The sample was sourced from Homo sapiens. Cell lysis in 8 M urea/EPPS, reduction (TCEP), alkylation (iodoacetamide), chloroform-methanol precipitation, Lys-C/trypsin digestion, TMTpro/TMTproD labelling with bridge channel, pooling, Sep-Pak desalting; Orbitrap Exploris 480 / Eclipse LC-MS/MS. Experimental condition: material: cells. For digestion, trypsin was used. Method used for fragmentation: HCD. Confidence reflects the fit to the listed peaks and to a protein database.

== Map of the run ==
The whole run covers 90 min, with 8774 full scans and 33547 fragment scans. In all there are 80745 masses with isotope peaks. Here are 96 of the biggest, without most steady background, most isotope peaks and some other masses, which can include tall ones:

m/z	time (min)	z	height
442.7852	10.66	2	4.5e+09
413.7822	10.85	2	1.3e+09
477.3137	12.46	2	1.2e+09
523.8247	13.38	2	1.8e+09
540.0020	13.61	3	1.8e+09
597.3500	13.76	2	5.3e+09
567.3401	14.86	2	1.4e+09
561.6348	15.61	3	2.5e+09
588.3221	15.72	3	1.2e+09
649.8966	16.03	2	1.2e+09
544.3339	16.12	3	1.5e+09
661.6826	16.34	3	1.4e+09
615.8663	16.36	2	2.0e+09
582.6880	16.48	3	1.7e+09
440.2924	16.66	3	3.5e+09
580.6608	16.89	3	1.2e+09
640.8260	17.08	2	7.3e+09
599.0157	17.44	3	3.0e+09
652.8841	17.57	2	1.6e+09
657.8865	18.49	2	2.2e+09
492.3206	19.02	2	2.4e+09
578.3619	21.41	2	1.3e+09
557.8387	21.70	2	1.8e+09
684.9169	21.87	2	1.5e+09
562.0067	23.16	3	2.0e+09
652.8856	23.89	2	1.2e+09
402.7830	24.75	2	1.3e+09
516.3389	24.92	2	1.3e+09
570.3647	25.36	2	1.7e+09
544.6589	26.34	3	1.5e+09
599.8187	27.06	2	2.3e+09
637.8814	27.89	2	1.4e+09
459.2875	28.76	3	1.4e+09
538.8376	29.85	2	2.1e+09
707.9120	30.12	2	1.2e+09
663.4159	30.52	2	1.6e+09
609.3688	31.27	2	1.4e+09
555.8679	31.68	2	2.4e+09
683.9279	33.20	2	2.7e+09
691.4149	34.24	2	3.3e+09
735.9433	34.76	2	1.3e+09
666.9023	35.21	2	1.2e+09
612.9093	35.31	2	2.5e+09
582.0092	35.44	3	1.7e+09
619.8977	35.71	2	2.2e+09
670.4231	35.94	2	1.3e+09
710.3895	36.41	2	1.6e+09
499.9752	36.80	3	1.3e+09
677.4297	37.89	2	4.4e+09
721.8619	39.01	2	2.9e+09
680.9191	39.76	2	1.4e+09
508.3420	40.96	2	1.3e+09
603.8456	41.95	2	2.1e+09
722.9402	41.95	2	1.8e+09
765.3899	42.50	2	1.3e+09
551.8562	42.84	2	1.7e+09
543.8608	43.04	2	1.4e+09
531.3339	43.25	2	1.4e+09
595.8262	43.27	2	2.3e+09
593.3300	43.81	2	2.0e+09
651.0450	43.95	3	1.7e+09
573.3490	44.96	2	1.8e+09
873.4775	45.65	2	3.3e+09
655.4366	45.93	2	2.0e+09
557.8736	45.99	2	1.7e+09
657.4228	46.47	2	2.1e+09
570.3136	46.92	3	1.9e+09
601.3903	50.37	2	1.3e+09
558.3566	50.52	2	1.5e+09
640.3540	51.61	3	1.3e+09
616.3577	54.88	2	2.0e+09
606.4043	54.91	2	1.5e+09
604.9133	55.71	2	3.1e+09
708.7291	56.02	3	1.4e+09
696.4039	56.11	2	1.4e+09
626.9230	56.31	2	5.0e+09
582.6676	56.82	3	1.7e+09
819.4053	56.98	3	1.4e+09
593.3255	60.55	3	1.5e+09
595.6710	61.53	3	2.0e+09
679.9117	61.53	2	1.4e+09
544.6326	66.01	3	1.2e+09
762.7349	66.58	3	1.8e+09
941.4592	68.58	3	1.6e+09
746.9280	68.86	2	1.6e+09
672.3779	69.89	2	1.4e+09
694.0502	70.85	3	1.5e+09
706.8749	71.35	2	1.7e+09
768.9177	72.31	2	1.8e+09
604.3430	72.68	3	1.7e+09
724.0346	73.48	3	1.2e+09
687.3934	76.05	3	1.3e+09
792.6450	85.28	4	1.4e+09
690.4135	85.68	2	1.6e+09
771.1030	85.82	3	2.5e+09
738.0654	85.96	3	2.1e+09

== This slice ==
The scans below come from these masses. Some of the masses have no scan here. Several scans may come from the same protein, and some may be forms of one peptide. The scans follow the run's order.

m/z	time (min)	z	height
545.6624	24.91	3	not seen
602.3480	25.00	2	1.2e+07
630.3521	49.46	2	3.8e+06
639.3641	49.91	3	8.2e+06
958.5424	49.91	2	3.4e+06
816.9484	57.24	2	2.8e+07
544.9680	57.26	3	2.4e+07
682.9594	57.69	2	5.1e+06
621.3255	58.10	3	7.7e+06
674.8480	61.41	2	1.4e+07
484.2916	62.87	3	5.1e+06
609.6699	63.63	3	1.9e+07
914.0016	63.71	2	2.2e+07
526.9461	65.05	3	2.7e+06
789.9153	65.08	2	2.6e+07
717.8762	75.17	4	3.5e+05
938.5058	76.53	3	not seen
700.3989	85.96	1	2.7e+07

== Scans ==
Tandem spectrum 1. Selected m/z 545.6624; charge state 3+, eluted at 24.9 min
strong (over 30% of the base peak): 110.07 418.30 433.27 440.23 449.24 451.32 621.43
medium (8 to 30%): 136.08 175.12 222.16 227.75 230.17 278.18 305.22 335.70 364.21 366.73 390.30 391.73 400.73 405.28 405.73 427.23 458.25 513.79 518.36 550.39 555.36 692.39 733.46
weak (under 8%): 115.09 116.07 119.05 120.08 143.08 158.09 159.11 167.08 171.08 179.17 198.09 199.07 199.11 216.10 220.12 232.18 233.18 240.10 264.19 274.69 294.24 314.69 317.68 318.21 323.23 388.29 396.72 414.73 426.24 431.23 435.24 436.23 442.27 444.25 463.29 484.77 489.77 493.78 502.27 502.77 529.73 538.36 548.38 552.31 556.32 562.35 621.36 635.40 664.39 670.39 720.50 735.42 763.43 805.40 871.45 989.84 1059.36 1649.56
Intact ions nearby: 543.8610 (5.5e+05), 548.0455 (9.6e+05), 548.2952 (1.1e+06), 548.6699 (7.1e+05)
Peaks accounted for: 451.32 y1 +K(tmtpro), 550.39 y2 +V, 621.43 y3 +A, 720.50 y4 +V, 418.30 b1 +(tmtpro)-L, 555.36 b2 +H, 278.18 b2^2+, 670.39 b3 +D, 335.70 b3^2+, 364.21 b4^2+ +G, 414.73 b5^2+ +T, 458.25 b6^2+ +S, 405.73 b5-18^2+, 449.24 b6-18^2+, 390.30 a1, 110.07 immonium H, 305.22 tag ion
ID: (tmtpro)-LHDGTSVAVK(tmtpro)
Certainty: 99%

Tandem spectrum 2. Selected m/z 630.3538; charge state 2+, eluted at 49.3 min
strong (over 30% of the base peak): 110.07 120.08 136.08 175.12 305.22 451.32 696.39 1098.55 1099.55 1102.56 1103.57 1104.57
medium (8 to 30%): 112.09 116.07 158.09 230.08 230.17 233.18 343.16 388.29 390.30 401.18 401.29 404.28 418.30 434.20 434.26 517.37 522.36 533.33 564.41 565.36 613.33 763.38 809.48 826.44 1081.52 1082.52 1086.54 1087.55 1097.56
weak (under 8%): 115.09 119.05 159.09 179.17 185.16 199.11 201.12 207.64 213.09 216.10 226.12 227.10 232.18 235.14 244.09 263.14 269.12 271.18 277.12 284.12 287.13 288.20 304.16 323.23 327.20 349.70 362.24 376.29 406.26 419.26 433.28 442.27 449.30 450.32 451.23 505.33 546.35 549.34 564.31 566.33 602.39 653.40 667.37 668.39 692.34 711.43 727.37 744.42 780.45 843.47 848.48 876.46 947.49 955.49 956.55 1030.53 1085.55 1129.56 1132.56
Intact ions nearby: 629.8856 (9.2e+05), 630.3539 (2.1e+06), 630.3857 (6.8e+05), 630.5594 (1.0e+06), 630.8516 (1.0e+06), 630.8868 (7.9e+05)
Peaks accounted for: 175.12 y1 +R, 304.16 y2 +E, 451.23 y3 +F, 564.31 y4 +L, 727.37 y5 +Y, 826.44 y6 +V, 434.26 b1 +(tmtpro)-E, 533.33 b2 +V, 696.39 b3 +Y, 809.48 b4 +L, 956.55 b5 +F, 158.09 y1-17, 287.13 y2-17, 434.20 y3-17, 406.26 a1, 505.33 a2, 668.39 a3, 112.09 immonium R-17, 120.08 immonium F, 136.08 immonium Y, 305.22 tag ion
ID: (tmtpro)-EVYLFER
Certainty: 99%

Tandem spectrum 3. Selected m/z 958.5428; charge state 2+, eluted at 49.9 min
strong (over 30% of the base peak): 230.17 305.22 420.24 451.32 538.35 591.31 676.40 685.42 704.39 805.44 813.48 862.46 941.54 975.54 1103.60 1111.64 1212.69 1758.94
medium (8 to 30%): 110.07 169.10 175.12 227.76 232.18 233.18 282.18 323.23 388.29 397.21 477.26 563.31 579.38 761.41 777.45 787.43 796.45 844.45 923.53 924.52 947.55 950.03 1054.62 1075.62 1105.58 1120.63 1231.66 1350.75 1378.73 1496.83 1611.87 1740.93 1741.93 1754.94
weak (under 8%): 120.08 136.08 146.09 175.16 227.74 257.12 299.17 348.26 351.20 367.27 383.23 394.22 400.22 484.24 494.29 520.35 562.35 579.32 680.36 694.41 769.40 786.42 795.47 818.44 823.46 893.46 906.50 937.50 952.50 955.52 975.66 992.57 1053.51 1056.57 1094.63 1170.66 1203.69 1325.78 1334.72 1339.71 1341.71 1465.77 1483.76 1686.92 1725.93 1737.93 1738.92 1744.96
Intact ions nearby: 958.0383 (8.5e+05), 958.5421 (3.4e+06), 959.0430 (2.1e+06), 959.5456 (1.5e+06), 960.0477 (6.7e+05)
Peaks accounted for: 451.32 y1 +K(tmtpro), 538.35 y2 +S, 685.42 y3 +F, 813.48 y4 +Q, 941.54 y5 +Q, 1054.62 y6 +I, 1111.64 y7 +G, 1212.69 y8 +T, 1325.78 y9 +I, 1496.83 y11 +GN, 420.24 b1 +(tmtpro)-D, 477.26 b2 +G, 591.31 b3 +N, 704.39 b4 +I, 805.44 b5 +T, 862.46 b6 +G, 975.54 b7 +I, 1103.60 b8 +Q, 1231.66 b9 +Q, 1378.73 b10 +F, 1465.77 b11 +S, 520.35 y2-18, 795.47 y4-18, 796.45 y4-17, 923.53 y5-18, 924.52 y5-17, 1094.63 y7-17, 787.43 b5-18, 844.45 b6-18, 563.31 a3, 676.40 a4, 947.55 a7, 950.03 parent-17^2+, 257.12 internal-QQ, 299.17 internal-GIQ, 400.22 internal-TGIQ, 120.08 immonium F, 305.22 tag ion
ID: (tmtpro)-DGNITGIQQFSK(tmtpro)
Certainty: 99%

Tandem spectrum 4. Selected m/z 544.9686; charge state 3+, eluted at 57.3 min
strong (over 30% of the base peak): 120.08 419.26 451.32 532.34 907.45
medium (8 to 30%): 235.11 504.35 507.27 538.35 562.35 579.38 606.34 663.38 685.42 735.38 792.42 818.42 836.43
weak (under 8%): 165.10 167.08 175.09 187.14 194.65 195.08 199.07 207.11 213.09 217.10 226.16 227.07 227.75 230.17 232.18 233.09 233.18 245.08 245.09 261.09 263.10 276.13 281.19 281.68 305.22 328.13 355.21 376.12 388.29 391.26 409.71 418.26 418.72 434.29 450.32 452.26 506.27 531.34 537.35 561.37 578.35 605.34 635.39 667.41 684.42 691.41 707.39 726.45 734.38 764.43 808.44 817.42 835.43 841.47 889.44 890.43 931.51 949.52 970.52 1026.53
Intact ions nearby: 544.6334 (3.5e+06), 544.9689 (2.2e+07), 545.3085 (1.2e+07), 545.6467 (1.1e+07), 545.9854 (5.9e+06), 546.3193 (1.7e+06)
Peaks accounted for: 451.32 y1 +K(tmtpro), 226.16 y1^2+, 579.38 y2 +Q, 726.45 y3 +F, 841.47 y4 +D, 970.52 y5 +E, 419.26 b1 +(tmtpro)-N, 532.34 b2 +L, 663.38 b3 +M, 792.42 b4 +E, 907.45 b5 +D, 434.29 y1-17, 561.37 y2-18, 562.35 y2-17, 281.68 y2-17^2+, 355.21 y3-17^2+, 889.44 b5-18, 890.43 b5-17, 391.26 a1, 504.35 a2, 635.39 a3, 764.43 a4, 227.07 internal-ED-18, 233.09 internal-ME-28, 235.11 internal-DF-28, 245.08 internal-ED, 261.09 internal-ME, 263.10 internal-DF, 276.13 internal-FQ, 376.12 internal-MED, 120.08 immonium F, 305.22 tag ion
ID: (tmtpro)-NLMEDFQK(tmtpro)
Certainty: 99%
Probably co-isolated: (tmtpro)-SDVETIFSK(tmtpro)/3 at m/z 545.32, with 507.27 b2, 538.35 y2, 606.34 b3, 685.42 y3, 735.38 b4, 836.43 b5, 949.52 b6

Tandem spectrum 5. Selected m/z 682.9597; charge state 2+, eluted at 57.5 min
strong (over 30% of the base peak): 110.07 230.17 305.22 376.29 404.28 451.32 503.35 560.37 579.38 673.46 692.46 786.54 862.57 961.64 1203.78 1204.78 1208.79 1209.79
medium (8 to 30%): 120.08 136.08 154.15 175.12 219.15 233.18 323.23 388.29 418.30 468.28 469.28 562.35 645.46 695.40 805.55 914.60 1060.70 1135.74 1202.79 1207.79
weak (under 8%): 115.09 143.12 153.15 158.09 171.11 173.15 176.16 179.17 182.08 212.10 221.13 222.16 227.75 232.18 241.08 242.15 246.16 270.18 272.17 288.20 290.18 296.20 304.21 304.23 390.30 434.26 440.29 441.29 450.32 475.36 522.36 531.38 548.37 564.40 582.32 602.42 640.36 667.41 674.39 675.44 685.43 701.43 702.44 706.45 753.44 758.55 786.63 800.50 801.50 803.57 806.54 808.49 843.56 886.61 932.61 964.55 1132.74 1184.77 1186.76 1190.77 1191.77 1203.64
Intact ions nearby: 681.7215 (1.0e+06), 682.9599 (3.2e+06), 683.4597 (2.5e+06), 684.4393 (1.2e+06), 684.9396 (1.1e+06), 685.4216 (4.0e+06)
Peaks accounted for: 451.32 y1 +K(tmtpro), 579.38 y2 +Q, 692.46 y3 +L, 805.55 y4 +I, 862.57 y5 +G, 961.64 y6 +V, 404.28 b1 +(tmtpro)-V, 503.35 b2 +V, 560.37 b3 +G, 673.46 b4 +I, 786.54 b5 +L, 914.60 b6 +Q, 562.35 y2-17, 675.44 y3-17, 376.29 a1, 475.36 a2, 645.46 a4, 758.55 a5, 886.61 a6, 143.12 internal-GI-28, 171.11 internal-GI, 242.15 internal-LQ, 270.18 internal-VGI, 305.22 tag ion
ID: (tmtpro)-VVGILQK(tmtpro)
Certainty: 95%

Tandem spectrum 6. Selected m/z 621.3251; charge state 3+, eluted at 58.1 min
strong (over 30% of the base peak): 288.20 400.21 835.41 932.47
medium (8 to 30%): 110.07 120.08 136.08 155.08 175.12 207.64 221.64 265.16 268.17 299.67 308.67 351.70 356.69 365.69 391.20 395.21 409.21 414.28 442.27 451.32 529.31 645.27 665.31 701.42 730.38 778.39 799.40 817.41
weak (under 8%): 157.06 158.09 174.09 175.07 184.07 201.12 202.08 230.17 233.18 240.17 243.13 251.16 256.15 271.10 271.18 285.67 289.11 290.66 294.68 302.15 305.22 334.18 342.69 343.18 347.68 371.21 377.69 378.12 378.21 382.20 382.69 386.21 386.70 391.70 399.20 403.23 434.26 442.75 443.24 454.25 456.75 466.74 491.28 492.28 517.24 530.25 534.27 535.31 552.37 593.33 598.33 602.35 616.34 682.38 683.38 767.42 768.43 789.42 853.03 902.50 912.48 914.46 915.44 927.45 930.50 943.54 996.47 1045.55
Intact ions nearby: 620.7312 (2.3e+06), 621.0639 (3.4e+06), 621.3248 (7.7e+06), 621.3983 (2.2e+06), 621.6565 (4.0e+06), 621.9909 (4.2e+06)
Peaks accounted for: 175.12 y1 +R, 288.20 y2 +L, 403.23 y3 +D, 534.27 y4 +M, 665.31 y5 +M, 778.39 y6 +L, 835.41 y7 +G, 932.47 y8 +P, 466.74 y8^2+, 1045.55 y9 +L, 442.27 b1 +(tmtpro)-H, 221.64 b1^2+, 529.31 b2 +S, 265.16 b2^2+, 616.34 b3 +S, 308.67 b3^2+, 730.38 b4 +N, 365.69 b4^2+, 817.41 b5 +S, 409.21 b5^2+, 930.50 b6 +L, 158.09 y1-17, 271.18 y2-17, 386.21 y3-17, 517.24 y4-17, 914.46 y8-18, 915.44 y8-17, 256.15 b2-18^2+, 598.33 b3-18, 299.67 b3-18^2+, 356.69 b4-18^2+, 799.40 b5-18, 400.21 b5-18^2+, 912.48 b6-18, 456.75 b6-18^2+, 414.28 a1, 789.42 a5, 902.50 a6, 155.08 internal-PG, 157.06 internal-SS-18, 174.09 internal-SN-28, 175.07 internal-SS, 184.07 internal-SN-18, 201.12 internal-SL, 202.08 internal-SN, 268.17 internal-LPG, 271.10 internal-SSN-18, 289.11 internal-SSN, 302.15 internal-GLM, 378.12 internal-MMD, 399.20 internal-PGLM, 645.27 internal-PGLMMD, 110.07 immonium H, 305.22 tag ion
ID: (tmtpro)-HSSNSLPGLMMDLR
Certainty: 99%

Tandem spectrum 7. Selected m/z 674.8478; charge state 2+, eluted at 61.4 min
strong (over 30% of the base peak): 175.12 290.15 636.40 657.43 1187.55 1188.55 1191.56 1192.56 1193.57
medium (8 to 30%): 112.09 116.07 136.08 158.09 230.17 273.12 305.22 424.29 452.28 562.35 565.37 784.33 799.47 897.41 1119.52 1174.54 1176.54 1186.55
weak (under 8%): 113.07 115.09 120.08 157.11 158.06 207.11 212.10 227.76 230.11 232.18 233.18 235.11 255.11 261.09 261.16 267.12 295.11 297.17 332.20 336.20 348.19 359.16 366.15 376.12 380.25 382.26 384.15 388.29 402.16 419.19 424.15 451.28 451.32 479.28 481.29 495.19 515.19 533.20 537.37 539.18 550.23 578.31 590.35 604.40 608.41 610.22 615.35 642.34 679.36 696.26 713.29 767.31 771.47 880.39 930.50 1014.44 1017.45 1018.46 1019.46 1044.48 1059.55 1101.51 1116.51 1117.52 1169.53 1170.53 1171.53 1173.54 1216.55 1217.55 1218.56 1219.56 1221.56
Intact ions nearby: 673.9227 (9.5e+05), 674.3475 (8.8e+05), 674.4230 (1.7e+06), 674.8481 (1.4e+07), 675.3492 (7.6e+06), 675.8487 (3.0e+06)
Peaks accounted for: 175.12 y1 +R, 290.15 y2 +D, 419.19 y3 +E, 550.23 y4 +M, 713.29 y5 +Y, 784.33 y6 +A, 897.41 y7 +L, 452.28 b1 +(tmtpro)-F, 565.37 b2 +L, 636.40 b3 +A, 799.47 b4 +Y, 930.50 b5 +M, 1059.55 b6 +E, 157.11 y1-18, 158.09 y1-17, 273.12 y2-17, 402.16 y3-17, 533.20 y4-17, 696.26 y5-17, 767.31 y6-17, 384.15 y6-17^2+, 880.39 y7-17, 424.29 a1, 537.37 a2, 608.41 a3, 771.47 a4, 348.19 internal-LAY, 366.15 internal-AYM, 376.12 internal-MED, 424.15 internal-YME, 495.19 internal-AYME, 539.18 internal-YMED, 112.09 immonium R-17, 120.08 immonium F, 136.08 immonium Y, 305.22 tag ion
ID: (tmtpro)-FLAYMEDR
Certainty: 99%

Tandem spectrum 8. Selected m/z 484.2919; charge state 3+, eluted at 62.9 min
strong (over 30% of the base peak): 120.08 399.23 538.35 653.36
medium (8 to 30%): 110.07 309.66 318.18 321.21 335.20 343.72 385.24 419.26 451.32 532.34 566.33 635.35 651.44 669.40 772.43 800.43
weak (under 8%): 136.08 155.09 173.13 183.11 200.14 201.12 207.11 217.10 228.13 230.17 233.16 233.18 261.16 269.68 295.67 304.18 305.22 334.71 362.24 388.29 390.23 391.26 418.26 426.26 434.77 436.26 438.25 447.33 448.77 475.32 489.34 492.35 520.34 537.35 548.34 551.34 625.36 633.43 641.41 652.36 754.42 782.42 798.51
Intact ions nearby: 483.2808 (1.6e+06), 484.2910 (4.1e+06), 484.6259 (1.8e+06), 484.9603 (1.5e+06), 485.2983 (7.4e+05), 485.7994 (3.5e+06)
Peaks accounted for: 451.32 y1 +K(tmtpro), 538.35 y2 +S, 269.68 y2^2+, 651.44 y3 +L, 798.51 y4 +F, 419.26 b1 +(tmtpro)-N, 566.33 b2 +F, 653.36 b3 +S, 800.43 b4 +F, 520.34 y2-18, 633.43 y3-18, 635.35 b3-18, 782.42 b4-18, 391.26 a1, 625.36 a3, 772.43 a4, 173.13 internal-LS-28, 183.11 internal-LS-18, 201.12 internal-LS, 233.16 internal-FL-28, 261.16 internal-FL, 120.08 immonium F, 305.22 tag ion
ID: (tmtpro)-NFSFLSK(tmtpro)
Certainty: 99%

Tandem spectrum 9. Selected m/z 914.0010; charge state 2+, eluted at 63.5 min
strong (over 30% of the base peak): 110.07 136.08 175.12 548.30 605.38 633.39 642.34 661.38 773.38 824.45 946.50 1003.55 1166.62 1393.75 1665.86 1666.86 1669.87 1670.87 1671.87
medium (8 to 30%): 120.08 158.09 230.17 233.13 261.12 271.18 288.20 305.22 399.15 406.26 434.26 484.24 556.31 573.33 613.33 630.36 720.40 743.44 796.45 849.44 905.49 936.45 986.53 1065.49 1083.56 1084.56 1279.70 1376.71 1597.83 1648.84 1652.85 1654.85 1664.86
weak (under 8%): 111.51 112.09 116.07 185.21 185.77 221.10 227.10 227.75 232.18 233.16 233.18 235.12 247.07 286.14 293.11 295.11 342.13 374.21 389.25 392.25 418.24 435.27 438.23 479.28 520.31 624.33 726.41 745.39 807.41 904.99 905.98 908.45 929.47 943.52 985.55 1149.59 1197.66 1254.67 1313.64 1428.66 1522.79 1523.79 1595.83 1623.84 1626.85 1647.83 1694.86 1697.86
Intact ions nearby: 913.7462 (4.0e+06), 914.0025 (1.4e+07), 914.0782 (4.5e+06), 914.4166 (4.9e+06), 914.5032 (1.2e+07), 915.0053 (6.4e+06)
Peaks accounted for: 175.12 y1 +R, 288.20 y2 +L, 389.25 y3 +T, 573.33 y5 +PS, 630.36 y6 +G, 743.44 y7 +L, 1003.55 y9 +PY, 1166.62 y10 +Y, 1279.70 y11 +L, 1393.75 y12 +N, 434.26 b1 +(tmtpro)-E, 548.30 b2 +N, 661.38 b3 +L, 824.45 b4 +Y, 1084.56 b6 +PY, 1197.66 b7 +L, 1254.67 b8 +G, 158.09 y1-17, 271.18 y2-17, 556.31 y5-17, 613.33 y6-17, 726.41 y7-17, 985.55 y9-18, 986.53 y9-17, 1149.59 y10-17, 1376.71 y12-17, 807.41 b4-17, 406.26 a1, 520.31 a2, 633.39 a3, 796.45 a4, 904.99 parent-18^2+, 905.49 parent-17^2+, 233.13 internal-YP-28, 261.12 internal-YP, 286.14 internal-PST, 374.21 internal-LYP, 112.09 immonium R-17, 136.08 immonium Y, 305.22 tag ion
ID: (tmtpro)-ENLYPYLGPSTLR
Certainty: 99%

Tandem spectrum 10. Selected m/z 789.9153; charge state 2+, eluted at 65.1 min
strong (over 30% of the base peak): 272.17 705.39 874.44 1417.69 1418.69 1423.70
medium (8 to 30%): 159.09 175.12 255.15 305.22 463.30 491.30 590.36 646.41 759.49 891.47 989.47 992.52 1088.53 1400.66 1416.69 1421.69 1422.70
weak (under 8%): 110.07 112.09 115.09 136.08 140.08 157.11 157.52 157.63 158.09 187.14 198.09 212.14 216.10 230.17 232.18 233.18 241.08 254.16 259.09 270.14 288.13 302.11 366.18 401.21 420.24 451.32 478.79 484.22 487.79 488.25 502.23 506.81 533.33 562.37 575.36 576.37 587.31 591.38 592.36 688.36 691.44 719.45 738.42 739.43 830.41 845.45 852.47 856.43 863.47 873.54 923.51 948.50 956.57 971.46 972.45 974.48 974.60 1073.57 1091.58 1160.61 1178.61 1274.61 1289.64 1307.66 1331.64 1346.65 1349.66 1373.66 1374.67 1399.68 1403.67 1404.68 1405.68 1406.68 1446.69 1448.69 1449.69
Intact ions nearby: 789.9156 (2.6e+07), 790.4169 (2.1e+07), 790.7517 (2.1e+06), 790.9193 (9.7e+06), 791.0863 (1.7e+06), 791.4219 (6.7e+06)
Peaks accounted for: 175.12 y1 +R, 272.17 y2 +P, 401.21 y3 +E, 488.25 y4 +S, 587.31 y5 +V, 688.36 y6 +T, 874.44 y7 +W, 989.47 y8 +D, 1088.53 y9 +V, 491.30 b1 +(tmtpro)-W, 590.36 b2 +V, 705.39 b3 +D, 891.47 b4 +W, 992.52 b5 +T, 1091.58 b6 +V, 1178.61 b7 +S, 1307.66 b8 +E, 157.11 y1-18, 158.09 y1-17, 254.16 y2-18, 255.15 y2-17, 856.43 y7-18, 971.46 y8-18, 972.45 y8-17, 1073.57 b6-18, 1160.61 b7-18, 1289.64 b8-18, 463.30 a1, 562.37 a2, 863.47 a4, 288.13 internal-WT, 302.11 internal-DW, 502.23 internal-VDWT, 112.09 immonium R-17, 159.09 immonium W, 305.22 tag ion
ID: (tmtpro)-WVDWTVSEPR
Certainty: 99%

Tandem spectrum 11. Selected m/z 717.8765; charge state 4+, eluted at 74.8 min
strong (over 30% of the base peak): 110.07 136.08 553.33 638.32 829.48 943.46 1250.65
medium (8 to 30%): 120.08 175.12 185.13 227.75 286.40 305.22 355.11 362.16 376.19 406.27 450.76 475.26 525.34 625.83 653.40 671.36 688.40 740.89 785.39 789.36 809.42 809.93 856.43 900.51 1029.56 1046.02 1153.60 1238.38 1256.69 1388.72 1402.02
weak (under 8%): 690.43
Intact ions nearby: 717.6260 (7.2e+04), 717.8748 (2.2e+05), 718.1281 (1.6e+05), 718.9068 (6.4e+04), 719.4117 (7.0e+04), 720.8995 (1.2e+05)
Peaks accounted for: 175.12 y1 +R, 376.19 y3 +SN, 475.26 y4 +V, 638.32 y5 +Y, 785.39 y6 +F, 856.43 y7 +A, 943.46 y8 +S, 1153.60 y10 +PI, 1250.65 y11 +P, 625.83 y11^2+, 406.27 b1 +(tmtpro)-T, 553.33 b2 +F, 829.48 b4 +YI, 900.51 b5 +A, 1029.56 b6 +E, 1256.69 b8 +QV, 740.89 b10^2+ +SH, 809.42 b11^2+ +H, 671.36 b15^3+, 525.34 a2, 688.40 a3, 185.13 internal-IA, 362.16 internal-SHH, 110.07 immonium H, 120.08 immonium F, 136.08 immonium Y, 305.22 tag ion, 809.93 b11^2+ isotope
ID: (tmtpro)-TFYIAEQVSHHPPISAFYVSNR selected as M+1
Certainty: 99%

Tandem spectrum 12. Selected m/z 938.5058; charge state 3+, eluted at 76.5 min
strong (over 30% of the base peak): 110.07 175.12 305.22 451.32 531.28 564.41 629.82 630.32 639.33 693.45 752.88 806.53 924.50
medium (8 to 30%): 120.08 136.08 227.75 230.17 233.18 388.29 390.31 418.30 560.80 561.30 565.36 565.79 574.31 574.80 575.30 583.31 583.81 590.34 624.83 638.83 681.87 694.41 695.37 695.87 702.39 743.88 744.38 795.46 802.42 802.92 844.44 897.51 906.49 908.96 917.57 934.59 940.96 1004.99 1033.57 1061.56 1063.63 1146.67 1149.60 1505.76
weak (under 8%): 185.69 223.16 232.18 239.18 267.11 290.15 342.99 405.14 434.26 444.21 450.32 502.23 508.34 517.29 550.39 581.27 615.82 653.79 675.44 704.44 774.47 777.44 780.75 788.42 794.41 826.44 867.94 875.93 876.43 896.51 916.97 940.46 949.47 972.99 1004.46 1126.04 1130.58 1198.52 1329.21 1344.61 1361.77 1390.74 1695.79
Peaks accounted for: 451.32 y1 +K(tmtpro), 564.41 y2 +L, 693.45 y3 +E, 806.53 y4 +L, 934.59 y5 +Q, 1063.63 y6 +E, 418.30 b1 +(tmtpro)-L, 565.36 b2 +F, 694.41 b3 +E, 795.46 b4 +T, 924.50 b5 +E, 1061.56 b6 +H, 531.28 b6^2+, 574.80 b7^2+ +S, 638.83 b8^2+ +Q, 695.37 b9^2+ +L, 752.88 b10^2+ +D, 802.42 b11^2+ +V, 875.93 b12^2+ +M(ox), 940.46 b13^2+ +E, 675.44 y3-18, 917.57 y5-17, 1146.67 y7-64, 906.49 b5-18, 1130.58 b7-18, 565.79 b7-18^2+, 629.82 b8-18^2+, 630.32 b8-17^2+, 743.88 b10-18^2+, 744.38 b10-17^2+, 390.31 a1, 896.51 a5, 1033.57 a6, 267.11 internal-EH, 405.14 internal-M(ox)EQ, 444.21 internal-SQLD, 110.07 immonium H, 120.08 immonium F, 305.22 tag ion, 575.30 b7^2+ isotope, 639.33 b8^2+ isotope, 695.87 b9^2+ isotope, 802.92 b11^2+ isotope, 876.43 b12^2+ isotope, 940.96 b13^2+ isotope
ID: (tmtpro)-LFETEHSQLDVM(ox)EQLELK(tmtpro)
Certainty: 99%

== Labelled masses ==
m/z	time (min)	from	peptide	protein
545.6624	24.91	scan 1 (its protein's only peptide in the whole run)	(tmtpro)-LHDGTSVAVK(tmtpro)	ADCK5 (rests on one peptide)
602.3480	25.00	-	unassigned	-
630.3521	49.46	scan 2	(tmtpro)-EVYLFER	VPS45
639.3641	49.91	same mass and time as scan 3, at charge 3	(tmtpro)-DGNITGIQQFSK(tmtpro)	CHD8
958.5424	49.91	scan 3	(tmtpro)-DGNITGIQQFSK(tmtpro)	CHD8
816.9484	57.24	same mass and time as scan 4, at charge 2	(tmtpro)-NLMEDFQK(tmtpro)	VPS45
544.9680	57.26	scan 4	(tmtpro)-NLMEDFQK(tmtpro)	VPS45
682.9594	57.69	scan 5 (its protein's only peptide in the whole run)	(tmtpro)-VVGILQK(tmtpro)	DIS3L (rests on one peptide)
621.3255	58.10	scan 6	(tmtpro)-HSSNSLPGLMMDLR	VPS45
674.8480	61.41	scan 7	(tmtpro)-FLAYMEDR	CHD8
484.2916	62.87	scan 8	(tmtpro)-NFSFLSK(tmtpro)	CHD8 (or a close relative)
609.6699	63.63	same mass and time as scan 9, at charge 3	(tmtpro)-ENLYPYLGPSTLR	VPS45
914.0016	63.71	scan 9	(tmtpro)-ENLYPYLGPSTLR	VPS45
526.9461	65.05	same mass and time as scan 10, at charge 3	(tmtpro)-WVDWTVSEPR	NELFCD
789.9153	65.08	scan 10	(tmtpro)-WVDWTVSEPR	NELFCD
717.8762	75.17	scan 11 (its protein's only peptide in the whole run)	(tmtpro)-TFYIAEQVSHHPPISAFYVSNR selected as M+1	OSBPL8 (rests on one peptide)
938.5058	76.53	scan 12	(tmtpro)-LFETEHSQLDVM(ox)EQLELK(tmtpro)	NELFCD
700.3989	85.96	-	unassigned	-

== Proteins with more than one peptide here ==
- Scans 2, 4, 6 and 9: 4 peptides of Vacuolar protein sorting-associated protein 45 (VPS45, Q9NRW7). These scans cover residues 48-54, 289-296, 398-411 and 484-496 of its 570 residues.
- Scans 3, 7 and 8: 3 peptides of Chromodomain-helicase-DNA-binding protein 8 (CHD8, Q9HCK8). These scans cover residues 1068-1074, 1289-1300 and 2353-2360 of its 2581 residues. 1 of the peptides could also come from a close relative.
- Scans 10 and 12: 2 peptides of Negative elongation factor C/D (NELFCD, Q8IXH7). These scans cover residues 430-439 and 476-493 of its 590 residues.